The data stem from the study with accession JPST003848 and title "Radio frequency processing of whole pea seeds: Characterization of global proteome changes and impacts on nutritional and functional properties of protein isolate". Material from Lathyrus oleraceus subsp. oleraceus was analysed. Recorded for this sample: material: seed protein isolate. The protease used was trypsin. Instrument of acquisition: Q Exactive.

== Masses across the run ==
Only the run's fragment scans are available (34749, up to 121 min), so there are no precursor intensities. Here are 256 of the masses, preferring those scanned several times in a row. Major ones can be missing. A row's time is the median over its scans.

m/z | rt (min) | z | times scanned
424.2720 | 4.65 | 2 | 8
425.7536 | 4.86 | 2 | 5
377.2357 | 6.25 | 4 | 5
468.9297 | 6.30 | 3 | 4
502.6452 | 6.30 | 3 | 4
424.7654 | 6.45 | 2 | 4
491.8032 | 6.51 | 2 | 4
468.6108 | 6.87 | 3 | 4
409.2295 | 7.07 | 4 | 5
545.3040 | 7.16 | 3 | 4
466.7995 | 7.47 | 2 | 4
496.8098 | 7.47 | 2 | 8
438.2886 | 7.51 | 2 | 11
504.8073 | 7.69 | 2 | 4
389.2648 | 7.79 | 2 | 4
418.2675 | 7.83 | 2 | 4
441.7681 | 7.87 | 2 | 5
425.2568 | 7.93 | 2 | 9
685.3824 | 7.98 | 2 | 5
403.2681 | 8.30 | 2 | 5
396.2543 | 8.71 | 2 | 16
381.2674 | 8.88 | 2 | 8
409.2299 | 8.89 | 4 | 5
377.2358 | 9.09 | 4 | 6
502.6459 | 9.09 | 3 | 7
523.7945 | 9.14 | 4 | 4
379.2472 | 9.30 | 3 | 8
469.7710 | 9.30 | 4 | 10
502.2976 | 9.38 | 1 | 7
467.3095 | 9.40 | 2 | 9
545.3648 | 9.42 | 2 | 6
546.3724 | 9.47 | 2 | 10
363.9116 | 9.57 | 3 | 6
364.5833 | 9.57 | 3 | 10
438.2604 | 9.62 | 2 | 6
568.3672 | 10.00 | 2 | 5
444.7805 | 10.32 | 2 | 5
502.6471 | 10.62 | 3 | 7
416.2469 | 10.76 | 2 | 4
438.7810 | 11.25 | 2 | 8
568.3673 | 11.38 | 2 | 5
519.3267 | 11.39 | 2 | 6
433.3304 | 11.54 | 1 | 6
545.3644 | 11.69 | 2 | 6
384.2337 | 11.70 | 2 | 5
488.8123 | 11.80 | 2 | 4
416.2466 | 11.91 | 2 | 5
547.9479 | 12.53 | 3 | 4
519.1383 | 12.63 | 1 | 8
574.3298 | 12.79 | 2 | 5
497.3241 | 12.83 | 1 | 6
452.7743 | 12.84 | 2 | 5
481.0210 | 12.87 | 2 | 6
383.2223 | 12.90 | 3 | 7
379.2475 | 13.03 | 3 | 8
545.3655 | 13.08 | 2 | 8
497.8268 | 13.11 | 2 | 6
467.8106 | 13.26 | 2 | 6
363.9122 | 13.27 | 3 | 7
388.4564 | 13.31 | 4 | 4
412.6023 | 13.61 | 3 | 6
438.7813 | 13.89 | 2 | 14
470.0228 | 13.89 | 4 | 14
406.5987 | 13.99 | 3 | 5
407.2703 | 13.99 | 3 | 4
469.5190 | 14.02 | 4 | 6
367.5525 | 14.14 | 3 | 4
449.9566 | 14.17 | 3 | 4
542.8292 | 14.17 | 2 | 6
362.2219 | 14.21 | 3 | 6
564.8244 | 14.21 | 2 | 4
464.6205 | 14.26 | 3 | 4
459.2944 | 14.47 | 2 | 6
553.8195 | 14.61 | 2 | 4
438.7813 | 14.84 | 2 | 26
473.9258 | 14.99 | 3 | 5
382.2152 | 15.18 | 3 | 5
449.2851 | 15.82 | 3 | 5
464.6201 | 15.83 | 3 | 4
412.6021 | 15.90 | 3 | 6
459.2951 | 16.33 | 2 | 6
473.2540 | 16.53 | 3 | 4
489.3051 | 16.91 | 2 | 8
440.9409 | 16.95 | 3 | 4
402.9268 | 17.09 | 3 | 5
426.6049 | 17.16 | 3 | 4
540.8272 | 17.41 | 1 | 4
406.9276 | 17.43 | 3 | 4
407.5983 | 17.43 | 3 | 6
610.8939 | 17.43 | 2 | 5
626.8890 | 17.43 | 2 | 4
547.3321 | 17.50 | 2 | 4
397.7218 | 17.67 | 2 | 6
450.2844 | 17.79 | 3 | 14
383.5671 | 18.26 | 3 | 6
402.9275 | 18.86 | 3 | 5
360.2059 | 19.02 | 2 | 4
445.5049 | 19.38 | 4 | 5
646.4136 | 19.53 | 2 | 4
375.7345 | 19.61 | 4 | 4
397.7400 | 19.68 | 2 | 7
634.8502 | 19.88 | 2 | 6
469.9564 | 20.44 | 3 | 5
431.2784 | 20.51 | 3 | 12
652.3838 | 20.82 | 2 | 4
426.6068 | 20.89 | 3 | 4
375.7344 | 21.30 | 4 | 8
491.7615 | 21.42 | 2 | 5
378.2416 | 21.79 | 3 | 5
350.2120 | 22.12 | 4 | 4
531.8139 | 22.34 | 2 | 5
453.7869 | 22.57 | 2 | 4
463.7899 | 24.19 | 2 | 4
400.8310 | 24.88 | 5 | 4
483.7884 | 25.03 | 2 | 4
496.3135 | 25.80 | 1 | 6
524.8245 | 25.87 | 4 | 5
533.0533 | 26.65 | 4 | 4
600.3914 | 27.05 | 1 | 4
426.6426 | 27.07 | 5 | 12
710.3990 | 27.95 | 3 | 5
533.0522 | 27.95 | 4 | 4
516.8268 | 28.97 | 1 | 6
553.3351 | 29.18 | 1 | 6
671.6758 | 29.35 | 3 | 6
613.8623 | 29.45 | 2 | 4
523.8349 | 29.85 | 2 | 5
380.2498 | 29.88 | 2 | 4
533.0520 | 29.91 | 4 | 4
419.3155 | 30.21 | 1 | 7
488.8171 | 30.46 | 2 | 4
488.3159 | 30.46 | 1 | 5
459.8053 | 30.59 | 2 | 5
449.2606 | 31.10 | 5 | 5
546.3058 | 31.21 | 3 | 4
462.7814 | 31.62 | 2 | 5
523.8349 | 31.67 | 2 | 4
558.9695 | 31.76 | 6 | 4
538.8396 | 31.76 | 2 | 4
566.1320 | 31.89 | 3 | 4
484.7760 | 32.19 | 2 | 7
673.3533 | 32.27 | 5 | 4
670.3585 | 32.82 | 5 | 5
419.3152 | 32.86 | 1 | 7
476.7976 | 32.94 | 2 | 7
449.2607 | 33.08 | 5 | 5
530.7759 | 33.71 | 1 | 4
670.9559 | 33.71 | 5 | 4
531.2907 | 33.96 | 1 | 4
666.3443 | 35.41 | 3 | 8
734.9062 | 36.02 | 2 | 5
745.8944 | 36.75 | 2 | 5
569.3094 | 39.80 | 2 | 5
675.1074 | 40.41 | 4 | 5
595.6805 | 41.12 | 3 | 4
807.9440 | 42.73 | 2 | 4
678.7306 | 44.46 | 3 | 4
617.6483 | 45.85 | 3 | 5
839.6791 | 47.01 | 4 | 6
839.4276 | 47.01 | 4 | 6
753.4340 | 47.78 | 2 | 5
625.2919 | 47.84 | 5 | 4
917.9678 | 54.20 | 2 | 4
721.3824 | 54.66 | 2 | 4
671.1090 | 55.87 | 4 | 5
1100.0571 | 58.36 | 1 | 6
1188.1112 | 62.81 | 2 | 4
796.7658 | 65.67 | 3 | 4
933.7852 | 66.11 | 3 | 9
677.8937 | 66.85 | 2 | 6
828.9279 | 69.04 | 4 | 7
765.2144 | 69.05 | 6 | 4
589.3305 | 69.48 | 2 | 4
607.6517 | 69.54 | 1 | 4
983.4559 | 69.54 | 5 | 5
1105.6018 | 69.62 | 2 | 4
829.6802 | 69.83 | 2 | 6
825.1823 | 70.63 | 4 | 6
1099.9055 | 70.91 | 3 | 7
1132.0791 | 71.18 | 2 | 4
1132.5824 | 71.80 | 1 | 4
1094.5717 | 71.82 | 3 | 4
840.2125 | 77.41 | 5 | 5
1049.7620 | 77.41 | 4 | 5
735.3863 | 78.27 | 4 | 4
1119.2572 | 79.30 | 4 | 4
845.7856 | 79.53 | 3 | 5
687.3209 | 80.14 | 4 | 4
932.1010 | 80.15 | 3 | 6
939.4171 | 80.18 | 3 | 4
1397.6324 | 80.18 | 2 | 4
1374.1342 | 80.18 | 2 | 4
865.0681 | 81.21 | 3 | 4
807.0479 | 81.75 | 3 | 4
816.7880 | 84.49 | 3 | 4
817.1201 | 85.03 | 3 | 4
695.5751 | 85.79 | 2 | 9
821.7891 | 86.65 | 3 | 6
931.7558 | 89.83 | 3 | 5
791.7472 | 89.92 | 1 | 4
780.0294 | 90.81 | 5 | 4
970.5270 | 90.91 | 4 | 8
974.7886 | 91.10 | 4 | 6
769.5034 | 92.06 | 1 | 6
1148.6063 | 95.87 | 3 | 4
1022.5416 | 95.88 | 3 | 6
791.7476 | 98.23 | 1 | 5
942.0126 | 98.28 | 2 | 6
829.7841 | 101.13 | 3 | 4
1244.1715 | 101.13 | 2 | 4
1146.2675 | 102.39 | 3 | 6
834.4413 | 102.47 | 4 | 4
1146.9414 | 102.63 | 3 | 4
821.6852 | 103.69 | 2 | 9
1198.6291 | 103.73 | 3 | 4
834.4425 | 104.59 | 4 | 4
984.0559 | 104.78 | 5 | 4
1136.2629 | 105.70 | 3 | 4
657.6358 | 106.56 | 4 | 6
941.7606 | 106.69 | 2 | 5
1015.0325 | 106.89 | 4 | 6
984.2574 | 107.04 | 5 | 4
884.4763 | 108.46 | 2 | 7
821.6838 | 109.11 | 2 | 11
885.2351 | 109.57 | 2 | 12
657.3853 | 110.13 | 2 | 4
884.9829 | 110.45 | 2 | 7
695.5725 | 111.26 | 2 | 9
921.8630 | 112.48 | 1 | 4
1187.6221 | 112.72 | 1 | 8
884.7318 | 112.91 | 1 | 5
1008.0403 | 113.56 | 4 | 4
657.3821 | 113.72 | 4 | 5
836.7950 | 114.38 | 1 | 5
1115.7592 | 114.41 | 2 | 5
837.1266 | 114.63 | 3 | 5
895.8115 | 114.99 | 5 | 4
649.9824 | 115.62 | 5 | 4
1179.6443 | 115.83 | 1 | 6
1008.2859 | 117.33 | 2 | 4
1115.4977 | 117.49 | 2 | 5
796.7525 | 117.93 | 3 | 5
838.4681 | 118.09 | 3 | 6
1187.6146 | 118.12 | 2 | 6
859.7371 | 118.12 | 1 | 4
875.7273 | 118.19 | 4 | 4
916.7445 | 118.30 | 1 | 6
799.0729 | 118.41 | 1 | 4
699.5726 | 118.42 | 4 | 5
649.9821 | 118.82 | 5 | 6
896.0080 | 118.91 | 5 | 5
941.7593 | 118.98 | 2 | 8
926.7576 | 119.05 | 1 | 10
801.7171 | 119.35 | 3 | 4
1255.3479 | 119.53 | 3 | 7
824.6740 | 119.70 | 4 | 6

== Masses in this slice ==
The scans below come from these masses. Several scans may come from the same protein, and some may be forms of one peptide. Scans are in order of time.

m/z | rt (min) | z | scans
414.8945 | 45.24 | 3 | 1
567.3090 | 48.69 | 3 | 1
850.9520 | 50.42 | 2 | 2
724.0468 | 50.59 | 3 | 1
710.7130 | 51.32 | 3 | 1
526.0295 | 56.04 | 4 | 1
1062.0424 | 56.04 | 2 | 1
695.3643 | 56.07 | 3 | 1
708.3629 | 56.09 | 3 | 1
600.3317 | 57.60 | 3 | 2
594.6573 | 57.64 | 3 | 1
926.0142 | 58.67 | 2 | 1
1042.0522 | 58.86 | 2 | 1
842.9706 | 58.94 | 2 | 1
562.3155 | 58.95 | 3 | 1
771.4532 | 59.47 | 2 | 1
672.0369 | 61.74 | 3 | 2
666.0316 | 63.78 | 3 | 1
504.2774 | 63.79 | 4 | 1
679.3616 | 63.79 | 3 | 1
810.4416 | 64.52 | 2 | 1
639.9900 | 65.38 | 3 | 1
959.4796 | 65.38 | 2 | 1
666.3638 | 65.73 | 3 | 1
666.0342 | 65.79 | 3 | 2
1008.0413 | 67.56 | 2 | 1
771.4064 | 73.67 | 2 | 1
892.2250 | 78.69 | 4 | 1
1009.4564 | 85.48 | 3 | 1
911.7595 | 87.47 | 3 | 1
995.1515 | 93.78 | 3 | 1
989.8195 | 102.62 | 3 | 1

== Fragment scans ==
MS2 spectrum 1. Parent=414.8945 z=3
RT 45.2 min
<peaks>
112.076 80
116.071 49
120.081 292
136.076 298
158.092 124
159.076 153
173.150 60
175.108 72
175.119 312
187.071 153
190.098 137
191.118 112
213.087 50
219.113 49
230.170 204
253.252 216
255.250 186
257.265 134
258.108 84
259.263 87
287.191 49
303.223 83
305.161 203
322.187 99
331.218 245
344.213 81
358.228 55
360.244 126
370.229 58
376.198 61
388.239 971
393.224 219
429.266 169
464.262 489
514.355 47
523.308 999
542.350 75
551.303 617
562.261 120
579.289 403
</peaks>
Matches: {"[+229.1629]-TGYIN[+0.9840]AAFR": 0.99}
From: Albumin-2 (P08688)
Annotated peaks: 120.081 is imm(F); 136.076 is imm(Y); 158.092 is y(1)-NH3; 159.076 is internal N[+0.9840]A-CO; 175.119 is y(1); 187.071 is internal N[+0.9840]A; 191.118 is internal AF-CO; 219.113 is internal AF; 230.170 is tag ion; 258.108 is internal N[+0.9840]AA; 303.223 is a(1); 305.161 is y(2)-NH3; 322.187 is y(2); 331.218 is b(1); 360.244 is a(2); 370.229 is b(2)-H2O; 376.198 is y(3)-NH3; 388.239 is b(2); 393.224 is y(3); 464.262 is y(4); 523.308 is a(3); 551.303 is b(3); 562.261 is y(5)-NH3; 579.289 is y(5)

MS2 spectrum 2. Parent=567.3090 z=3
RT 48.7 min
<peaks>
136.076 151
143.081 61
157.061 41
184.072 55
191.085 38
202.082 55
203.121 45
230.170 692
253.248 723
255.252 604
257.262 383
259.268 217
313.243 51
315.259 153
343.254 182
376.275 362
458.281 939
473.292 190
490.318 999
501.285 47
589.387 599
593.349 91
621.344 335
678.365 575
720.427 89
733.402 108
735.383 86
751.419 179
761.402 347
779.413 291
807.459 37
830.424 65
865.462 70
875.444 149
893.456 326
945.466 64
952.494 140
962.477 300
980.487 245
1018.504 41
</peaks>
Matches: {"[+229.1629]-IDYGTNSMVNK[+229.1629]": 0.99}
From: a variant or close relative of Albumin-2 (P08688)
Annotated peaks: 136.076 is imm(Y); 184.072 is internal NS-H2O; 202.082 is internal NS; 230.170 is tag ion; 315.259 is a(1); 343.254 is b(1); 376.275 is y(1); 458.281 is b(2); 473.292 is y(2)-NH3; 490.318 is y(2); 589.387 is y(3); 593.349 is a(3); 621.344 is b(3); 678.365 is b(4); 720.427 is y(4); 751.419 is a(5); 761.402 is b(5)-H2O; 779.413 is b(5); 807.459 is y(5); 865.462 is a(6); 875.444 is b(6)-H2O; 893.456 is b(6); 952.494 is a(7); 962.477 is b(7)-H2O; 980.487 is b(7)

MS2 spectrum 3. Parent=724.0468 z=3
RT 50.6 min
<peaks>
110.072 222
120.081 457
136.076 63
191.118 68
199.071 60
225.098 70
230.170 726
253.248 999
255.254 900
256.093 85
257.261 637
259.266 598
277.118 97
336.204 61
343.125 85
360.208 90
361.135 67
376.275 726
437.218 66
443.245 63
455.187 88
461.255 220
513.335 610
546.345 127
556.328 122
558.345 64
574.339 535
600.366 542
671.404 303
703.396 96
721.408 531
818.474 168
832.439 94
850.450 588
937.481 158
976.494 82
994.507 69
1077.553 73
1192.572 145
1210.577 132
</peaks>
Matches: {"[+229.1629]-GTIFENGM[+15.9949]DAAFASHK[+229.1629]": 0.90}
From: a variant or close relative of Albumin-2 (P08688)
Annotated peaks: 110.072 is imm(H); 120.081 is imm(F); 230.170 is tag ion; 336.204 is y(4)²⁺; 376.275 is y(1); 513.335 is y(2); 600.366 is y(3); 671.404 is y(4); 818.474 is y(5)

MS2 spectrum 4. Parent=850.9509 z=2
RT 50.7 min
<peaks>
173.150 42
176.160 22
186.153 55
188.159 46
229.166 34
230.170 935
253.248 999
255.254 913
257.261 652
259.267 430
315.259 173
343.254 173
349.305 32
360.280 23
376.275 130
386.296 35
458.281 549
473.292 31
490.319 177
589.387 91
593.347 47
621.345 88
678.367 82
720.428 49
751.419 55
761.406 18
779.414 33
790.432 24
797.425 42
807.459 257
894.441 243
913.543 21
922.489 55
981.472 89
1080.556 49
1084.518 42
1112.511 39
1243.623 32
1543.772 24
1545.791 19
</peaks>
Relative to scan 2, this peptide measures about 0.98 Da heavier. The peaks in common include that scan's b(3), b(4), b(5), y(1), y(2), y(3), y(4) and y(5). Shifted by that mass: that scan's b(6) to 894.441, b(7) to 981.472.
Matches: {"[+229.1629]-IDYGTN[+0.9840]SMVNK[+229.1629]": 0.99}
From: a variant or close relative of Albumin-2 (P08688)
Annotated peaks: 230.170 is tag ion; 315.259 is a(1); 343.254 is b(1); 376.275 is y(1); 458.281 is b(2); 473.292 is y(2)-NH3; 490.319 is y(2); 589.387 is y(3); 593.347 is a(3); 621.345 is b(3); 678.367 is b(4); 720.428 is y(4); 751.419 is a(5); 761.406 is b(5)-H2O; 779.414 is b(5); 790.432 is y(5)-NH3; 807.459 is y(5); 894.441 is b(6); 922.489 is y(6); 981.472 is b(7); 1080.556 is y(8); 1084.518 is a(8); 1112.511 is b(8); 1243.623 is y(9)

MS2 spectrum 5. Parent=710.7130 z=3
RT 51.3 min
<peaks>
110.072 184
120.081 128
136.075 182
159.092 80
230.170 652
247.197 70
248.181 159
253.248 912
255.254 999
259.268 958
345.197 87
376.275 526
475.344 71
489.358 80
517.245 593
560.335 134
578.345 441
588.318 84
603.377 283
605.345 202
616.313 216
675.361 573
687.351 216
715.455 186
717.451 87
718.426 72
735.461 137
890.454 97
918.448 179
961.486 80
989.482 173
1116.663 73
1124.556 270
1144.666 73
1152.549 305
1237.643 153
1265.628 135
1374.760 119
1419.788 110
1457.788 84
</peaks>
Matches: {"[+229.1629]-SSRN[+0.9840]NEAYLFINDK[+229.1629]": 0.95}
From: a variant or close relative of Albumin-2 (P08688)
Annotated peaks: 120.081 is imm(F); 136.075 is imm(Y); 230.170 is tag ion; 376.275 is y(1); 560.335 is b(3); 588.318 is y(3)-NH3; 605.345 is y(3); 675.361 is b(4); 718.426 is y(4); 890.454 is a(6); 918.448 is b(6); 961.486 is a(7); 989.482 is b(7); 1124.556 is a(8); 1152.549 is b(8); 1237.643 is a(9); 1265.628 is b(9)

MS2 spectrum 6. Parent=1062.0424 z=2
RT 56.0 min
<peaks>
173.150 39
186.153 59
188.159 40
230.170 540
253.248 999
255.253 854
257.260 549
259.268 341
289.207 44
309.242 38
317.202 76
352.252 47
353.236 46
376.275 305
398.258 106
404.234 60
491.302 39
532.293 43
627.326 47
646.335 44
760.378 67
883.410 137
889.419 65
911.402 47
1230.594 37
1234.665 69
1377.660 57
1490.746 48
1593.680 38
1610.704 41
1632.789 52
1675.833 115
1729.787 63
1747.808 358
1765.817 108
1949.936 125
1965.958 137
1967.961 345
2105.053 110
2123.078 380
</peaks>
Matches: no confident match

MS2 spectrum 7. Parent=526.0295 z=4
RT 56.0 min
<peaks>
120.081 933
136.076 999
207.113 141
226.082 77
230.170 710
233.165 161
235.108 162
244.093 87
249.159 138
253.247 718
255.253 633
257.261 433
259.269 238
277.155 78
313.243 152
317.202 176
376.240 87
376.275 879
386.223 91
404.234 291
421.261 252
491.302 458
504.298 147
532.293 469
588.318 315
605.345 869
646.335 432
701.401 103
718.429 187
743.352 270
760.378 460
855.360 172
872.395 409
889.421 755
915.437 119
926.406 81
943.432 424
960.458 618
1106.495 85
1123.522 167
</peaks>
Matches: {"[+229.1629]-SSQNNEAYLFINDK[+229.1629]": 0.99}
From: Albumin-2 (P08688)
Annotated peaks: 120.081 is imm(F); 136.076 is imm(Y); 207.113 is internal AY-CO; 226.082 is internal NE-H2O; 230.170 is tag ion; 235.108 is internal AY; 244.093 is internal NE; 249.159 is internal YL-CO; 277.155 is internal YL; 317.202 is b(1); 376.240 is a(2); 376.275 is y(1); 386.223 is b(2)-H2O; 404.234 is b(2); 491.302 is y(2); 504.298 is a(3); 532.293 is b(3); 588.318 is y(3)-NH3; 605.345 is y(3); 646.335 is b(4); 701.401 is y(4)-NH3; 718.429 is y(4); 743.352 is b(5)-NH3; 760.378 is b(5); 872.395 is b(6)-NH3; 889.421 is b(6); 943.432 is b(7)-NH3; 960.458 is b(7); 1106.495 is b(8)-NH3; 1123.522 is b(8)

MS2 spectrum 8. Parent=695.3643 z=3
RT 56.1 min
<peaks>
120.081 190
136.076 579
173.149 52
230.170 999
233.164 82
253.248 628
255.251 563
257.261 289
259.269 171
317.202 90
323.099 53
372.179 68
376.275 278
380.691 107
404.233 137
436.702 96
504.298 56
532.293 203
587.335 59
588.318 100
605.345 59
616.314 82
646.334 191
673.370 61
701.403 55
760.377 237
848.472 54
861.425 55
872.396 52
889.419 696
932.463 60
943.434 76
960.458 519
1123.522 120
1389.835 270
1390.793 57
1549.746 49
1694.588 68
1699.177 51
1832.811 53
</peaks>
Matches: unknown

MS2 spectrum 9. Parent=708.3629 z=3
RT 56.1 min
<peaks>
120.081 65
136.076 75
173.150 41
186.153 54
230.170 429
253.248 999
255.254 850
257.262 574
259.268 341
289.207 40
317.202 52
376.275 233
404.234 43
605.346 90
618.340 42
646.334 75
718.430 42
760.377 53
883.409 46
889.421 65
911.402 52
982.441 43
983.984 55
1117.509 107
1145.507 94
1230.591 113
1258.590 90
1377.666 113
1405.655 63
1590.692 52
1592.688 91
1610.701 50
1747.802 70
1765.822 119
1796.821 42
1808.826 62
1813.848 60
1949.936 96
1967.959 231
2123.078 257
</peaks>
Compared with scan 7, this peptide measures about 21.98 Da heavier. Shared peaks include that scan's b(1), b(2), b(4), b(5), y(1), y(3) and y(4). Shifted by that mass: that scan's b(6) to 911.402, b(7) to 982.441, b(8) to 1145.507.
Matches: {"[+229.1629]-SSQNNEAYLFINDK[+229.1629], carrying a sodium ion in place of a proton (+21.982 Da) at an undetermined site": 0.90}
From: Albumin-2 (P08688)
Annotated peaks: 120.081 is imm(F); 136.076 is imm(Y); 230.170 is tag ion; 289.207 is a(1); 317.202 is b(1); 376.275 is y(1); 404.234 is b(2); 605.346 is y(3); 618.340 is a(4); 646.334 is b(4); 718.430 is y(4); 760.377 is b(5); 883.409 is a(6); 911.402 is b(6); 982.441 is b(7); 1117.509 is a(8); 1145.507 is b(8); 1230.591 is a(9); 1258.590 is b(9); 1377.666 is a(10); 1405.655 is b(10); 1747.802 is b(13); 2123.078 is parent

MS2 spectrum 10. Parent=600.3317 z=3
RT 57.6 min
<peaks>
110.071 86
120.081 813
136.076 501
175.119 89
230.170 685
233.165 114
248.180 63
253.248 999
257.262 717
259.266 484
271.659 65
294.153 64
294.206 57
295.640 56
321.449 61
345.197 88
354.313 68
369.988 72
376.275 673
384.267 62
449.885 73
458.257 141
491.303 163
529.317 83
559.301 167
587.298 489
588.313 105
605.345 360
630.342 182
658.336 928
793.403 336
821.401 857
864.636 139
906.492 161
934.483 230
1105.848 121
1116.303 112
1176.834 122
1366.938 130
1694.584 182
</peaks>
Compared with scan 7, this peptide measures about 302.12 Da lighter. Recurring here: that scan's y(1), y(2) and y(3). Shifted by that mass: scan 7's b(5) to 458.257 (b(2) here), b(6) to 587.298 (b(3) here), b(7) to 658.336 (b(4) here), b(8) to 821.401 (b(5) here).
Matches: {"[+229.1629]-NNEAYLFINDK[+229.1629]": 0.99}
From: Albumin-2 (P08688)
Annotated peaks: 120.081 is imm(F); 136.076 is imm(Y); 230.170 is tag ion; 376.275 is y(1); 458.257 is b(2); 491.303 is y(2); 559.301 is a(3); 587.298 is b(3); 605.345 is y(3); 630.342 is a(4); 658.336 is b(4); 793.403 is a(5); 821.401 is b(5); 906.492 is a(6); 934.483 is b(6)

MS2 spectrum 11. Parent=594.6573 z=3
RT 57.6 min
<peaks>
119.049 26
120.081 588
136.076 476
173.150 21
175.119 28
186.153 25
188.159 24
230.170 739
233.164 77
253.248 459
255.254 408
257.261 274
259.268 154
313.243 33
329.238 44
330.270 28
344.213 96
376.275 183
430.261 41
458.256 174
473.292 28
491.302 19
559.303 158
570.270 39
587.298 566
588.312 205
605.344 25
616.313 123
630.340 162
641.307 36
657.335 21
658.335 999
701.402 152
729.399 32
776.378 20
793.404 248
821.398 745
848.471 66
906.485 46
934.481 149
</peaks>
Against scan 10, this peptide measures about 17.02 Da lighter. The peaks in common include scan 10's b(2), b(3), b(4), b(5), b(6), y(1) and y(2).
Matches: {"[+229.1629]-NNEAYLFIN[-17.0265]DK[+229.1629]": 0.70}
From: Albumin-2 (P08688), if the peptide is right
Annotated peaks: 120.081 is imm(F); 136.076 is imm(Y); 230.170 is tag ion; 344.213 is b(1); 376.275 is y(1); 430.261 is a(2); 458.256 is b(2); 473.292 is y(2)-H2O; 491.302 is y(2); 559.303 is a(3); 570.270 is b(3)-NH3; 587.298 is b(3); 630.340 is a(4); 641.307 is b(4)-NH3; 658.335 is b(4); 701.402 is y(4); 793.404 is a(5); 821.398 is b(5); 848.471 is y(5); 906.485 is a(6); 934.481 is b(6)

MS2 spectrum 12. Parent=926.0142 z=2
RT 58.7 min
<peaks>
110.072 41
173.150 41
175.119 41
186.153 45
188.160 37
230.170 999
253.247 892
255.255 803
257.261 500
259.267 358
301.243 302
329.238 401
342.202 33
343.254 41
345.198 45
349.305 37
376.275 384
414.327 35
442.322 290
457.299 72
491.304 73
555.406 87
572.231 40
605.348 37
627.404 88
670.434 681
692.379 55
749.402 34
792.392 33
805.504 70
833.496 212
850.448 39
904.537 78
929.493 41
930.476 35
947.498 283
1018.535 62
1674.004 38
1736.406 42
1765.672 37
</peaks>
Matches: {"[+229.1629]-VLLDYAPGTSNDK[+229.1629]": 0.99}
From: Albumin-2 (P08688)
Annotated peaks: 230.170 is tag ion; 301.243 is a(1); 329.238 is b(1); 342.202 is internal LLD; 376.275 is y(1); 414.327 is a(2); 442.322 is b(2); 491.304 is y(2); 555.406 is b(3); 572.231 is internal PGTSND; 605.348 is y(3); 670.434 is b(4); 692.379 is y(4); 805.504 is a(5); 833.496 is b(5); 850.448 is y(6); 904.537 is b(6); 929.493 is y(7)-H2O; 930.476 is y(7)-NH3; 947.498 is y(7); 1018.535 is y(8)

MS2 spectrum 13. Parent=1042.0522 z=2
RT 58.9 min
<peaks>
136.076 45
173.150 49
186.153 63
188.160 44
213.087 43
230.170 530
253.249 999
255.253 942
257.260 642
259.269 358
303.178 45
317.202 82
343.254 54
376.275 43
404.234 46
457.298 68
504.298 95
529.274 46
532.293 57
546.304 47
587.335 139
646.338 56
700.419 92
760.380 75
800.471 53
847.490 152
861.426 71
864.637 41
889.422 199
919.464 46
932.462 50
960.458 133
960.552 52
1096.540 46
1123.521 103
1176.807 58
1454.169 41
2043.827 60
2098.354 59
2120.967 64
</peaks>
Compared with scan 7, the neutral mass is about 18.00 Da lighter. The peaks in common include that scan's b(2), b(3), b(4), b(5), b(6), b(7), b(8) and y(1). Moved by the same mass: scan 7's y(3) to 587.335, y(4) to 700.419.
Matches: {"[+229.1629]-SSQNNEAYLFIND[-18.0106]K[+229.1629]": 0.90}
From: Albumin-2 (P08688)
Annotated peaks: 136.076 is imm(Y); 230.170 is tag ion; 317.202 is b(1); 376.275 is y(1); 404.234 is b(2); 504.298 is a(3); 532.293 is b(3); 587.335 is y(3); 646.338 is b(4); 700.419 is y(4); 760.380 is b(5); 847.490 is y(5); 861.426 is a(6); 889.422 is b(6); 932.462 is a(7); 960.458 is b(7); 1123.521 is b(8)

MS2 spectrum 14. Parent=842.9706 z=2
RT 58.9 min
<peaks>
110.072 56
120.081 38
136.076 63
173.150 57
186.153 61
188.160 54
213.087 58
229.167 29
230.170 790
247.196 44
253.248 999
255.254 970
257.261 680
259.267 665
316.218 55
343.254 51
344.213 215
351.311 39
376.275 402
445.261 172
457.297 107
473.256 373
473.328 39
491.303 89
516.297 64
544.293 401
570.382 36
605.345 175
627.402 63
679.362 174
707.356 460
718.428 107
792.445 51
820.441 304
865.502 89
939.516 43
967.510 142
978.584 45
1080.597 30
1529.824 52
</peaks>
Compared with scan 10, this peptide measures about 114.05 Da lighter. Shared peaks include scan 10's y(1), y(2) and y(3). Moved by the same mass: scan 10's b(2) to 344.213 (b(1) here), b(3) to 473.256 (b(2) here), b(4) to 544.293 (b(3) here), b(5) to 707.356 (b(4) here), b(6) to 820.441 (b(5) here).
Matches: {"[+229.1629]-NEAYLFINDK[+229.1629]": 0.99}
From: Albumin-2 (P08688)
Annotated peaks: 120.081 is imm(F); 136.076 is imm(Y); 230.170 is tag ion; 316.218 is a(1); 344.213 is b(1); 376.275 is y(1); 445.261 is a(2); 473.256 is b(2); 491.303 is y(2); 516.297 is a(3); 544.293 is b(3); 605.345 is y(3); 679.362 is a(4); 707.356 is b(4); 718.428 is y(4); 792.445 is a(5); 820.441 is b(5); 865.502 is y(5); 939.516 is a(6); 967.510 is b(6); 978.584 is y(6); 1080.597 is b(7)

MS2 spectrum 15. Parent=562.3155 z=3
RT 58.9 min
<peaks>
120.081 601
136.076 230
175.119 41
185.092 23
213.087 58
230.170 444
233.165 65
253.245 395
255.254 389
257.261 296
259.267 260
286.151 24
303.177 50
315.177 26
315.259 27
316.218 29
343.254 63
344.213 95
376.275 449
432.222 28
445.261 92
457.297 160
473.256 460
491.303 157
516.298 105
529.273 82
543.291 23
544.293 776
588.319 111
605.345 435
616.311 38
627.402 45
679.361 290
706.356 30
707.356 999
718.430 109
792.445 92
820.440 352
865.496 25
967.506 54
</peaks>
The same neutral mass as scan 14, at another charge and at about the same time. Shared peaks include scan 14's b(4), b(5), b(6), y(1), y(2), y(3), y(4) and y(5).
Matches: {"[+229.1629]-NEAYLFINDK[+229.1629]": 0.99}
From: Albumin-2 (P08688)
Annotated peaks: 120.081 is imm(F); 136.076 is imm(Y); 230.170 is tag ion; 303.177 is y(3)²⁺; 316.218 is a(1); 344.213 is b(1); 376.275 is y(1); 445.261 is a(2); 473.256 is b(2); 491.303 is y(2); 516.298 is a(3); 544.293 is b(3); 588.319 is y(3)-NH3; 605.345 is y(3); 679.361 is a(4); 707.356 is b(4); 718.430 is y(4); 792.445 is a(5); 820.440 is b(5); 865.496 is y(5); 967.506 is b(6)

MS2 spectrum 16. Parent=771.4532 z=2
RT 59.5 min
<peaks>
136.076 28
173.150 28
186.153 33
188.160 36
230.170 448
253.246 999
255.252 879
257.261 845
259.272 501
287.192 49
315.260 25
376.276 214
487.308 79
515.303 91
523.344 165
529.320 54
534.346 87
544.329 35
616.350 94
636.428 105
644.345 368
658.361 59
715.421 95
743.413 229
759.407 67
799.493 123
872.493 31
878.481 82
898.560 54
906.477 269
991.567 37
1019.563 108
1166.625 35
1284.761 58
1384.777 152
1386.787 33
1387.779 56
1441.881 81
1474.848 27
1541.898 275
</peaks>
Matches: {"[+229.1629]-GK[+100.0160]EVYLFK[+229.1629]": 0.90}
From: Albumin-2 (P08688)
Annotated peaks: 136.076 is imm(Y); 230.170 is tag ion; 287.192 is b(1); 376.276 is y(1); 487.308 is a(2); 515.303 is b(2); 523.344 is y(2); 616.350 is a(3); 636.428 is y(3); 644.345 is b(3); 715.421 is a(4); 743.413 is b(4); 799.493 is y(4); 878.481 is a(5); 898.560 is y(5); 906.477 is b(5); 991.567 is a(6); 1019.563 is b(6); 1166.625 is b(7); 1541.898 is parent

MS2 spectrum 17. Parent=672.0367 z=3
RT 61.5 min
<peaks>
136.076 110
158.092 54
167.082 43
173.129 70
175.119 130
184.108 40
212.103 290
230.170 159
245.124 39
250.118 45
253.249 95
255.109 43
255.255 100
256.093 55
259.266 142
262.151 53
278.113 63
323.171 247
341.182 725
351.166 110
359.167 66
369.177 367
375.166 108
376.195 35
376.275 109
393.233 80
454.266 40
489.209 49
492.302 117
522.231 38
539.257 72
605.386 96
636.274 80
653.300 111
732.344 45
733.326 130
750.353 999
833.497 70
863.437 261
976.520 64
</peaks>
Compared with scan 12, this peptide measures about 163.07 Da heavier. Recurring here: that scan's y(1). Shifted by that mass: scan 12's b(1) to 492.302 (b(2) here), b(2) to 605.386 (b(3) here), b(4) to 833.497 (b(5) here).
Matches: {"[+229.1629]-YVLLDYAPGTSNDK[+229.1629]": 0.90}
From: Albumin-2 (P08688)
Annotated peaks: 136.076 is imm(Y); 230.170 is tag ion; 376.275 is y(1); 393.233 is b(1); 492.302 is b(2); 605.386 is b(3); 833.497 is b(5)

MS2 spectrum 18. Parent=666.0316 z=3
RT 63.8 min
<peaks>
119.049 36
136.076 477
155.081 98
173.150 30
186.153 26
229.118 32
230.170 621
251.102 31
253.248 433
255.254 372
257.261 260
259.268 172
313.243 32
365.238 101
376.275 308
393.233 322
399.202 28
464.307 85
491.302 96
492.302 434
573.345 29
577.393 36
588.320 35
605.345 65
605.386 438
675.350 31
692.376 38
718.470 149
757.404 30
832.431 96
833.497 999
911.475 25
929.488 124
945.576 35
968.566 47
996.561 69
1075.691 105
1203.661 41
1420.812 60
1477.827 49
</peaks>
Relative to scan 17, the neutral mass is about 18.02 Da lighter. The peaks in common include scan 17's b(1), b(2), b(3), b(5) and y(1).
Matches: {"[+229.1629]-YVLLDYAPGT[-18.0106]SNDK[+229.1629]": 0.90}
From: Albumin-2 (P08688)
Annotated peaks: 136.076 is imm(Y); 155.081 is internal PG; 229.118 is internal LD; 230.170 is tag ion; 365.238 is a(1); 376.275 is y(1); 393.233 is b(1); 464.307 is a(2); 491.302 is y(2); 492.302 is b(2); 577.393 is a(3); 588.320 is y(3)-NH3; 605.345 is y(3); 605.386 is b(3); 675.350 is y(4)-NH3; 692.376 is y(4); 718.470 is b(4); 757.404 is y(5)-H2O; 832.431 is y(6); 833.497 is b(5); 911.475 is y(7)-H2O; 929.488 is y(7); 968.566 is a(6); 996.561 is b(6); 1203.661 is b(9)-H2O

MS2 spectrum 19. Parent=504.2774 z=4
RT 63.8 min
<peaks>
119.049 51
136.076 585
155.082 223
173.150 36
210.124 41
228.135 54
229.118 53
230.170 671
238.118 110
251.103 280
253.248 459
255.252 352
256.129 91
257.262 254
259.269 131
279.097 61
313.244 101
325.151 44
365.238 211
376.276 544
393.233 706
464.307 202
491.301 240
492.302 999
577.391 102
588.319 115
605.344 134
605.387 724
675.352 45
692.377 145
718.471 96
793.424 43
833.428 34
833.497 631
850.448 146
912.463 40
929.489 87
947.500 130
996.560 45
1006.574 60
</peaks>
The same neutral mass as scan 17, in a different charge state, but 2 min later. The peaks in common include that scan's b(1), b(2), b(3), b(5) and y(1).
Matches: {"[+229.1629]-YVLLDYAPGTSNDK[+229.1629]": 0.99}
From: Albumin-2 (P08688)
Annotated peaks: 136.076 is imm(Y); 155.082 is internal PG; 229.118 is internal LD; 230.170 is tag ion; 238.118 is internal PGT-H2O; 251.103 is internal DY-CO; 256.129 is internal PGT; 279.097 is internal DY; 365.238 is a(1); 376.276 is y(1); 393.233 is b(1); 464.307 is a(2); 491.301 is y(2); 492.302 is b(2); 577.391 is a(3); 588.319 is y(3)-NH3; 605.344 is y(3); 605.387 is b(3); 675.352 is y(4)-NH3; 692.377 is y(4); 718.471 is b(4); 793.424 is y(5); 833.428 is y(6)-NH3; 833.497 is b(5); 850.448 is y(6); 929.489 is y(7)-H2O; 947.500 is y(7); 996.560 is b(6)

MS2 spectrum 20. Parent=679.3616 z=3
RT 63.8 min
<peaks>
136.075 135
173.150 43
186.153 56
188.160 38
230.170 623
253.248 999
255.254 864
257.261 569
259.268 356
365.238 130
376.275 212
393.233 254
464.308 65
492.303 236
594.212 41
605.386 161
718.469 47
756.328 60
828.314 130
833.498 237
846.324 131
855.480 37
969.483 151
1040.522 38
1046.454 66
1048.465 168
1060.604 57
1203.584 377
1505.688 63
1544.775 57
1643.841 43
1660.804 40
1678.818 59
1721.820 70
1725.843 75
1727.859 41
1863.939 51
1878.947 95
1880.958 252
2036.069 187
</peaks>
Matches: none found

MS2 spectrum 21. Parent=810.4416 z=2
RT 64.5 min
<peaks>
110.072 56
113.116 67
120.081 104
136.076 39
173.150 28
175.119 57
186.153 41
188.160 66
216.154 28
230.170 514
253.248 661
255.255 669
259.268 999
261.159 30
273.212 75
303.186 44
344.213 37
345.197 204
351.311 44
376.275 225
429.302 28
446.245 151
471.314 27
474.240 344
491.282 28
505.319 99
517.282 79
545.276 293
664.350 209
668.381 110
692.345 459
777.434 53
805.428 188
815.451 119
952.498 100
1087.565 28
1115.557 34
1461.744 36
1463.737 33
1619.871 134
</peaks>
Matches: {"[+229.1629]-DEAFIFYEK[+229.1629]": 0.99}
From: Albumin-2 (P08688)
Annotated peaks: 120.081 is imm(F); 136.076 is imm(Y); 230.170 is tag ion; 345.197 is b(1); 376.275 is y(1); 446.245 is a(2); 474.240 is b(2); 505.319 is y(2); 517.282 is a(3); 545.276 is b(3); 664.350 is a(4); 668.381 is y(3); 692.345 is b(4); 777.434 is a(5); 805.428 is b(5); 815.451 is y(4); 952.498 is b(6); 1087.565 is a(7); 1115.557 is b(7); 1619.871 is parent

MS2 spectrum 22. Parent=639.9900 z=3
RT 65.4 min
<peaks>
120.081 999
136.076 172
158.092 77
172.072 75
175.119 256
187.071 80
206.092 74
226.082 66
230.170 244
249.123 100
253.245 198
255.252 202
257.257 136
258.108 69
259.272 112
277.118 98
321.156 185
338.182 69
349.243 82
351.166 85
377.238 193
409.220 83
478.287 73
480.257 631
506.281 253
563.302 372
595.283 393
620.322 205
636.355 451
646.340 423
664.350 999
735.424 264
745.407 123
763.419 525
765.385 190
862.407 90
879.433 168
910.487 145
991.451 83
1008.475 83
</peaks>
Matches: {"[+229.1629]-FEGTVFENGIDAAYR": 0.99}
From: Albumin-2 (P08688)
Annotated peaks: 120.081 is imm(F); 136.076 is imm(Y); 158.092 is y(1)-NH3; 172.072 is internal NG; 175.119 is y(1); 187.071 is internal EG; 230.170 is tag ion; 249.123 is internal FE-CO; 258.108 is internal DAA; 277.118 is internal FE; 321.156 is y(2)-NH3; 338.182 is y(2); 349.243 is a(1); 377.238 is b(1); 409.220 is y(3); 478.287 is a(2); 480.257 is y(4); 506.281 is b(2); 563.302 is b(3); 595.283 is y(5); 636.355 is a(4); 646.340 is b(4)-H2O; 664.350 is b(4); 735.424 is a(5); 745.407 is b(5)-H2O; 763.419 is b(5); 765.385 is y(7); 862.407 is y(8)-NH3; 879.433 is y(8); 910.487 is b(6); 991.451 is y(9)-NH3; 1008.475 is y(9)

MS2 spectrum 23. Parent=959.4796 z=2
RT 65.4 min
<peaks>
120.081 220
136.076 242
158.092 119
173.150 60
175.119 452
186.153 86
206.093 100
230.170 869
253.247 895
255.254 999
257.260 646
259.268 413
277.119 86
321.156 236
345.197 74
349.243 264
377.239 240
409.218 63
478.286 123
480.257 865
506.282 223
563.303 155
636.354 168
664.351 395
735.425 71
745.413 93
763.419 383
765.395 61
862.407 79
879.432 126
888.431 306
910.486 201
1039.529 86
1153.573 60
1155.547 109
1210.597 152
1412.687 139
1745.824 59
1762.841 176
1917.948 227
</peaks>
The same neutral mass as scan 22, in a different charge state and at about the same time. Recurring here: scan 22's b(4), b(5), b(6), y(1), y(3), y(4), y(7) and y(8).
Matches: {"[+229.1629]-FEGTVFENGIDAAYR": 0.99}
From: Albumin-2 (P08688)
Annotated peaks: 120.081 is imm(F); 136.076 is imm(Y); 158.092 is y(1)-NH3; 175.119 is y(1); 230.170 is tag ion; 277.119 is internal FE; 321.156 is y(2)-NH3; 349.243 is a(1); 377.239 is b(1); 409.218 is y(3); 478.286 is a(2); 480.257 is y(4); 506.282 is b(2); 563.303 is b(3); 636.354 is a(4); 664.351 is b(4); 735.425 is a(5); 745.413 is b(5)-H2O; 763.419 is b(5); 765.395 is y(7); 862.407 is y(8)-NH3; 879.432 is y(8); 910.486 is b(6); 1039.529 is b(7); 1153.573 is b(8); 1155.547 is y(10); 1210.597 is b(9); 1412.687 is y(13); 1917.948 is parent

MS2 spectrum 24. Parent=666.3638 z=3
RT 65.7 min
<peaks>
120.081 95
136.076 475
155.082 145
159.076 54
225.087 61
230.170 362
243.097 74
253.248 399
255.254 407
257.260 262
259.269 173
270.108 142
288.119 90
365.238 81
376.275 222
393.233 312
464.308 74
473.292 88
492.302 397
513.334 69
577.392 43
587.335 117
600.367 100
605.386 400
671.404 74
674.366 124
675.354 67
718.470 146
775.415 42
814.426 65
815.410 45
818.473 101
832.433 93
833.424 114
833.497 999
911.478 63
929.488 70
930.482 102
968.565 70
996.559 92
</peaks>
Relative to scan 19, this peptide measures about 17.01 Da lighter. Recurring here: that scan's b(1), b(2), b(3), b(4), b(5), b(6) and y(1). Shifted by that mass: scan 19's y(4) to 675.354, y(6) to 833.424.
Matches: {"[+229.1629]-YVLLDYAPGTSN[-17.0265]DK[+229.1629]": 0.60}
From: Albumin-2 (P08688), if the peptide is right
Annotated peaks: 136.076 is imm(Y); 155.082 is internal PG; 159.076 is internal GT; 230.170 is tag ion; 365.238 is a(1); 376.275 is y(1); 393.233 is b(1); 464.308 is a(2); 473.292 is y(2)-H2O; 492.302 is b(2); 577.392 is a(3); 605.386 is b(3); 675.354 is y(4); 718.470 is b(4); 815.410 is y(6)-H2O; 833.424 is y(6); 833.497 is b(5); 968.565 is a(6); 996.559 is b(6)

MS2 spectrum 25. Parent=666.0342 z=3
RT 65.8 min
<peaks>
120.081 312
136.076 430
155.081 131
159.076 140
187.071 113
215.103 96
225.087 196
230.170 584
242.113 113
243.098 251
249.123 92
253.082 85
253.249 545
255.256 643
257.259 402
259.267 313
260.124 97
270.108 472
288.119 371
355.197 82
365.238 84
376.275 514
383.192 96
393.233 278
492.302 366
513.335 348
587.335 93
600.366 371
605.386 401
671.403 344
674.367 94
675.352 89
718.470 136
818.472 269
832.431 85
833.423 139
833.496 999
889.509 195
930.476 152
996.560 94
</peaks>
The same precursor as scan 18, but 2 min later. A modification may sit on another residue here, which would move the fragments between the two sites. The peaks in common include that scan's b(1), b(2), b(3), b(4), b(5), b(6), y(1) and y(6).
Matches: {"[+229.1629]-YVLLDYAPGTSND[-18.0106]K[+229.1629]": 0.70, "[+229.1629]-YVLLDYAPGT[-18.0106]SNDK[+229.1629]": 0.10, "[+229.1629]-YVLLDYAPGTS[-18.0106]NDK[+229.1629]": 0.05}
Positional isomers that this scan does not fully resolve.
From: Albumin-2 (P08688)
Annotated peaks under the best match: 136.076 is imm(Y); 230.170 is tag ion; 365.238 is a(1); 376.275 is y(1); 393.233 is b(1); 492.302 is b(2); 587.335 is y(3); 605.386 is b(3); 674.367 is y(4); 718.470 is b(4); 832.431 is y(6); 833.496 is b(5); 996.560 is b(6)

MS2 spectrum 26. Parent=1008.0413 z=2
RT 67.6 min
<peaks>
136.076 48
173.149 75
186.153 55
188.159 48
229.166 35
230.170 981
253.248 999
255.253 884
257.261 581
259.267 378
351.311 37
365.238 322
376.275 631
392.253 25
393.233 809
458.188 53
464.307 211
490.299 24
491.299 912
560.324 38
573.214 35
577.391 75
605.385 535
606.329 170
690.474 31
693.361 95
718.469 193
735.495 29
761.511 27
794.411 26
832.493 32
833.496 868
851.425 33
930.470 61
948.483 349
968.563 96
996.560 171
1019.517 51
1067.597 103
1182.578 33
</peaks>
Against scan 17, this peptide measures about 0.98 Da heavier. The peaks in common include that scan's b(1), b(3), b(5) and y(1).
Matches: {"[+229.1629]-YVLLDYAPGTSN[+0.9840]DK[+229.1629]": 0.99}
From: Albumin-2 (P08688)
Annotated peaks: 136.076 is imm(Y); 230.170 is tag ion; 365.238 is a(1); 376.275 is y(1); 393.233 is b(1); 458.188 is internal PGTSN[+0.9840]; 464.307 is a(2); 491.299 is y(2); 573.214 is internal PGTSN[+0.9840]D; 577.391 is a(3); 605.385 is b(3); 606.329 is y(3); 690.474 is a(4); 693.361 is y(4); 718.469 is b(4); 794.411 is y(5); 833.496 is b(5); 851.425 is y(6); 930.470 is y(7)-H2O; 948.483 is y(7); 968.563 is a(6); 996.560 is b(6); 1019.517 is y(8); 1067.597 is b(7); 1182.578 is y(9)

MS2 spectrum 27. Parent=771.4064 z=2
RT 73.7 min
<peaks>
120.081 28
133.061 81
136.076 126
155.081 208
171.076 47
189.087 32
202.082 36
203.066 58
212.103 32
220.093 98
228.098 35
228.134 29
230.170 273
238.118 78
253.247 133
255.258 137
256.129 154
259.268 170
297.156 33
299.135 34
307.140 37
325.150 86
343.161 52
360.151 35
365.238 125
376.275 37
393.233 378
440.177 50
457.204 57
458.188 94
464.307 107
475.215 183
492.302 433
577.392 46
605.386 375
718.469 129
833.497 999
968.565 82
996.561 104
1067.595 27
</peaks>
Relative to scan 19, the neutral mass is about 472.28 Da lighter. Shared peaks include scan 19's b(1), b(2), b(3), b(4), b(5) and b(6). Shifted by that mass: that scan's y(3) to 133.061 (y(1) here), y(4) to 220.093 (y(2) here), y(7) to 475.215 (y(5) here).
Matches: {"[+229.1629]-YVLLDYAPGTSN": 0.99}
From: Albumin-2 (P08688)
Annotated peaks: 133.061 is y(1); 136.076 is imm(Y); 155.081 is internal PG; 171.076 is internal TS-H2O; 189.087 is internal TS; 202.082 is y(2)-H2O; 203.066 is y(2)-NH3; 220.093 is y(2); 230.170 is tag ion; 238.118 is internal PGT-H2O; 256.129 is internal PGT; 343.161 is internal PGTS; 360.151 is y(4)-H2O; 365.238 is a(1); 393.233 is b(1); 457.204 is y(5)-H2O; 458.188 is y(5)-NH3; 464.307 is a(2); 475.215 is y(5); 492.302 is b(2); 577.392 is a(3); 605.386 is b(3); 718.469 is b(4); 833.497 is b(5); 968.565 is a(6); 996.561 is b(6); 1067.595 is b(7)

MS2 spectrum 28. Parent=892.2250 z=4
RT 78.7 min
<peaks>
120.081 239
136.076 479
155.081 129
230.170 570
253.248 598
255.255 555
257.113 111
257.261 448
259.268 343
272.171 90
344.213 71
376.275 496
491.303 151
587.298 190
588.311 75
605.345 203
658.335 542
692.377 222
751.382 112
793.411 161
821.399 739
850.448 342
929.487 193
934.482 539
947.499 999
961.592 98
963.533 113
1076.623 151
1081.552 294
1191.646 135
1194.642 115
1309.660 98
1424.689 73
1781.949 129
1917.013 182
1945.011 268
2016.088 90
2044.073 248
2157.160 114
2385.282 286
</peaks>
Against scan 17, the neutral mass is about 1551.78 Da heavier. Shared peaks include scan 17's y(1). Shifted by that mass: scan 17's b(1) to 1945.011 (b(12) here), b(2) to 2044.073 (b(13) here), b(3) to 2157.160 (b(14) here), b(5) to 2385.282 (b(16) here).
Matches: {"[+229.1629]-NNEAYLFIN[+0.9840]DK[+229.1629]YVLLDYAPGTSNDK[+229.1629]": 0.98}
From: Albumin-2 (P08688)
Annotated peaks: 120.081 is imm(F); 136.076 is imm(Y); 155.081 is internal PG; 230.170 is tag ion; 344.213 is b(1); 376.275 is y(1); 491.303 is y(2); 587.298 is b(3); 605.345 is y(3); 658.335 is b(4); 692.377 is y(4); 751.382 is internal N[+0.9840]DK[+229.1629]Y; 821.399 is b(5); 850.448 is y(6); 929.487 is y(7)-H2O; 934.482 is b(6); 947.499 is y(7); 1081.552 is b(7); 1194.642 is b(8); 1309.660 is b(9); 1424.689 is b(10); 1781.949 is b(11); 1917.013 is a(12); 1945.011 is b(12); 2016.088 is a(13); 2044.073 is b(13); 2157.160 is b(14); 2385.282 is b(16)

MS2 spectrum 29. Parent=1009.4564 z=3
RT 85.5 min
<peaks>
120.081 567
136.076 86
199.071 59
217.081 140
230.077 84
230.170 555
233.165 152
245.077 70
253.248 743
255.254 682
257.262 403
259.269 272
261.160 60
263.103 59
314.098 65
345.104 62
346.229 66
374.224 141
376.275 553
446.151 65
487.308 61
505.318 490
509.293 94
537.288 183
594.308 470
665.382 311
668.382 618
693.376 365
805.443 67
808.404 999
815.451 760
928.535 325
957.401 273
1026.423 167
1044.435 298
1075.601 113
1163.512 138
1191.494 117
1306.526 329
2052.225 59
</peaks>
Relative to scan 21, the neutral mass is about 1406.48 Da heavier. Shared peaks include scan 21's y(1), y(2), y(3) and y(4).
Matches: {"[+229.1629]-GSYGVDC[+45.9877]SFDTDNDEAFIFYEK[+229.1629]": 0.90}
From: Albumin-2 (P08688)
Annotated peaks: 120.081 is imm(F); 136.076 is imm(Y); 199.071 is internal DT-H2O; 217.081 is internal DT; 230.077 is internal DN; 230.170 is tag ion; 233.165 is internal FI-CO; 245.077 is internal DE; 261.160 is internal FI; 263.103 is internal FD; 345.104 is internal DND; 346.229 is a(2); 374.224 is b(2); 376.275 is y(1); 446.151 is internal DTDN; 487.308 is y(2)-H2O; 505.318 is y(2); 509.293 is a(3); 537.288 is b(3); 594.308 is b(4); 665.382 is a(5); 668.382 is y(3); 693.376 is b(5); 808.404 is b(6); 815.451 is y(4); 928.535 is y(5); 957.401 is b(7); 1026.423 is b(8)-H2O; 1044.435 is b(8); 1075.601 is y(6); 1163.512 is a(9); 1191.494 is b(9); 1306.526 is b(10)

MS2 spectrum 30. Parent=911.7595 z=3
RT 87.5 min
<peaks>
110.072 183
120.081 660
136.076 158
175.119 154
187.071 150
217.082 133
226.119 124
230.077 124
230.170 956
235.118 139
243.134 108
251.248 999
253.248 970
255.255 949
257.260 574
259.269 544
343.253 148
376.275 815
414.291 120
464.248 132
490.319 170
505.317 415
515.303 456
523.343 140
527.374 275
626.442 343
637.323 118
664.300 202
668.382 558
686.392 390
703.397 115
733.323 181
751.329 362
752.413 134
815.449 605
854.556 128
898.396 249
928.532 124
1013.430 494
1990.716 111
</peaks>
Relative to scan 21, the neutral mass is about 1113.39 Da heavier. The peaks in common include scan 21's y(1), y(2), y(3) and y(4).
Matches: {"[+229.1629]-GIDC[+45.9877]SFDTDNDEAFIFYEK[+229.1629]": 0.90}
From: a variant or close relative of Albumin-2 (P08688)
Annotated peaks: 120.081 is imm(F); 136.076 is imm(Y); 230.170 is tag ion; 376.275 is y(1); 505.317 is y(2); 515.303 is b(3); 664.300 is b(4); 668.382 is y(3); 733.323 is b(5)-H2O; 751.329 is b(5); 815.449 is y(4); 898.396 is b(6); 928.532 is y(5); 1013.430 is b(7)

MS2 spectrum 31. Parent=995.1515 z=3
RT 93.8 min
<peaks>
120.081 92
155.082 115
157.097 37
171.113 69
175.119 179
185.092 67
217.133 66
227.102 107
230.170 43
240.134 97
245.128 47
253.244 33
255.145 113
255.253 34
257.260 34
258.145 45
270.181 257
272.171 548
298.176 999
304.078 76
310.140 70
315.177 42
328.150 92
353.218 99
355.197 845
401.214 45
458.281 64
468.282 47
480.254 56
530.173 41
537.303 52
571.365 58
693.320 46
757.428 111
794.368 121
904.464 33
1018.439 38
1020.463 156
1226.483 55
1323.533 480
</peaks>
Matches: {"[+229.1629]-K[+100.0160]IADM[+15.9949]FPFFEGTVFENGIDAAYR": 0.40}
From: Albumin-2 (P08688), if the peptide is right
Annotated peaks: 120.081 is imm(F); 175.119 is y(1); 230.170 is tag ion; 458.281 is b(1); 480.254 is y(4); 571.365 is b(2); 757.428 is b(4); 904.464 is b(5)

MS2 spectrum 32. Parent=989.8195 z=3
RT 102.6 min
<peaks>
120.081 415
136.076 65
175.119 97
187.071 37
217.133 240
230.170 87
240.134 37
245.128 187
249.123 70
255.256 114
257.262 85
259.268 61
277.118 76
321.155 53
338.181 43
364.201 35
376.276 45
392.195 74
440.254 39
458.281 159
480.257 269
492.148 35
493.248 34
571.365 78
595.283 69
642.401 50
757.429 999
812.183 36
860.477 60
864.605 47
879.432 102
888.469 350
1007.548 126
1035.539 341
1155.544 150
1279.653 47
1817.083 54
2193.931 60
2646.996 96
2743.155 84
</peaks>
Against scan 22, this peptide measures about 1049.49 Da heavier. Recurring here: that scan's y(1), y(2), y(4), y(5) and y(8).
Matches: {"[+229.1629]-K[+100.0160]IADMFPFFEGTVFENGIDAAYR": 0.90}
From: Albumin-2 (P08688)
Annotated peaks: 120.081 is imm(F); 136.076 is imm(Y); 175.119 is y(1); 187.071 is internal AD; 217.133 is internal FP-CO; 230.170 is tag ion; 245.128 is internal FP; 249.123 is internal FE-CO; 277.118 is internal FE; 321.155 is y(2)-NH3; 338.181 is y(2); 392.195 is y(3)-NH3; 458.281 is b(1); 480.257 is y(4); 571.365 is b(2); 595.283 is y(5); 642.401 is b(3); 757.429 is b(4); 860.477 is a(5); 879.432 is y(8); 888.469 is b(5); 1007.548 is a(6); 1035.539 is b(6); 1155.544 is y(10); 1279.653 is b(8)

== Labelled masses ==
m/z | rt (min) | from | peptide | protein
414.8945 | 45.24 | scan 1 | [+229.1629]-TGYIN[+0.9840]AAFR | Albumin-2 (P08688)
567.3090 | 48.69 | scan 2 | [+229.1629]-IDYGTNSMVNK[+229.1629] | a variant or close relative of Albumin-2 (P08688)
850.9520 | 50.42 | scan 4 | [+229.1629]-IDYGTN[+0.9840]SMVNK[+229.1629] | a variant or close relative of Albumin-2 (P08688)
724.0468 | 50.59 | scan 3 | [+229.1629]-GTIFENGM[+15.9949]DAAFASHK[+229.1629] | a variant or close relative of Albumin-2 (P08688)
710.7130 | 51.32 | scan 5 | [+229.1629]-SSRN[+0.9840]NEAYLFINDK[+229.1629] | a variant or close relative of Albumin-2 (P08688)
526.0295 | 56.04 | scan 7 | [+229.1629]-SSQNNEAYLFINDK[+229.1629] | Albumin-2 (P08688)
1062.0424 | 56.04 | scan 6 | unknown | -
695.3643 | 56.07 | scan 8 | unknown | -
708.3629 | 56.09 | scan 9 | [+229.1629]-SSQNNEAYLFINDK[+229.1629], carrying a sodium ion in place of a proton (+21.982 Da) at an undetermined site | Albumin-2 (P08688)
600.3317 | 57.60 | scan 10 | [+229.1629]-NNEAYLFINDK[+229.1629] | Albumin-2 (P08688)
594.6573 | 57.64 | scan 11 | [+229.1629]-NNEAYLFIN[-17.0265]DK[+229.1629] (uncertain) | Albumin-2 (P08688), if the peptide is right
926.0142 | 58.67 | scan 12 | [+229.1629]-VLLDYAPGTSNDK[+229.1629] | Albumin-2 (P08688)
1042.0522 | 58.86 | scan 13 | [+229.1629]-SSQNNEAYLFIND[-18.0106]K[+229.1629] | Albumin-2 (P08688)
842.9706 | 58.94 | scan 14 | [+229.1629]-NEAYLFINDK[+229.1629] | Albumin-2 (P08688)
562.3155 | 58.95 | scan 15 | [+229.1629]-NEAYLFINDK[+229.1629] | Albumin-2 (P08688)
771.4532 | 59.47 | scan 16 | [+229.1629]-GK[+100.0160]EVYLFK[+229.1629] | Albumin-2 (P08688)
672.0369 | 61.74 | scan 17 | [+229.1629]-YVLLDYAPGTSNDK[+229.1629] | Albumin-2 (P08688)
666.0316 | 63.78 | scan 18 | [+229.1629]-YVLLDYAPGT[-18.0106]SNDK[+229.1629] | Albumin-2 (P08688)
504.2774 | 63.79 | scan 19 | [+229.1629]-YVLLDYAPGTSNDK[+229.1629] | Albumin-2 (P08688)
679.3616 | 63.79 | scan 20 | unknown | -
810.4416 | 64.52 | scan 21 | [+229.1629]-DEAFIFYEK[+229.1629] | Albumin-2 (P08688)
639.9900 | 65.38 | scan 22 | [+229.1629]-FEGTVFENGIDAAYR | Albumin-2 (P08688)
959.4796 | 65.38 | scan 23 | [+229.1629]-FEGTVFENGIDAAYR | Albumin-2 (P08688)
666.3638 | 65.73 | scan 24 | [+229.1629]-YVLLDYAPGTSN[-17.0265]DK[+229.1629] (uncertain) | Albumin-2 (P08688), if the peptide is right
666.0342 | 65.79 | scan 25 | [+229.1629]-YVLLDYAPGTSND[-18.0106]K[+229.1629] (site uncertain) | Albumin-2 (P08688)
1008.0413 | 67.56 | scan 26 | [+229.1629]-YVLLDYAPGTSN[+0.9840]DK[+229.1629] | Albumin-2 (P08688)
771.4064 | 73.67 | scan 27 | [+229.1629]-YVLLDYAPGTSN | Albumin-2 (P08688)
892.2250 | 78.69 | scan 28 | [+229.1629]-NNEAYLFIN[+0.9840]DK[+229.1629]YVLLDYAPGTSNDK[+229.1629] | Albumin-2 (P08688)
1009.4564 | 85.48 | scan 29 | [+229.1629]-GSYGVDC[+45.9877]SFDTDNDEAFIFYEK[+229.1629] | Albumin-2 (P08688)
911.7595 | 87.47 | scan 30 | [+229.1629]-GIDC[+45.9877]SFDTDNDEAFIFYEK[+229.1629] | a variant or close relative of Albumin-2 (P08688)
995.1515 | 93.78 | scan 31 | [+229.1629]-K[+100.0160]IADM[+15.9949]FPFFEGTVFENGIDAAYR (only a guess) | Albumin-2 (P08688), if the peptide is right
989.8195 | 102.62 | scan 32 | [+229.1629]-K[+100.0160]IADMFPFFEGTVFENGIDAAYR | Albumin-2 (P08688)

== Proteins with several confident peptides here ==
- Scans 1, 2, 3, 4, 5, 7, 9, 10, 12, 13, 14, 15, 16, 17, 18, 19, 21, 22, 23, 25, 26, 27, 28, 29, 30 and 32: 17 peptides of Albumin-2 (P08688) or of its close relatives. Scans 11, 24 and 31 may belong here too.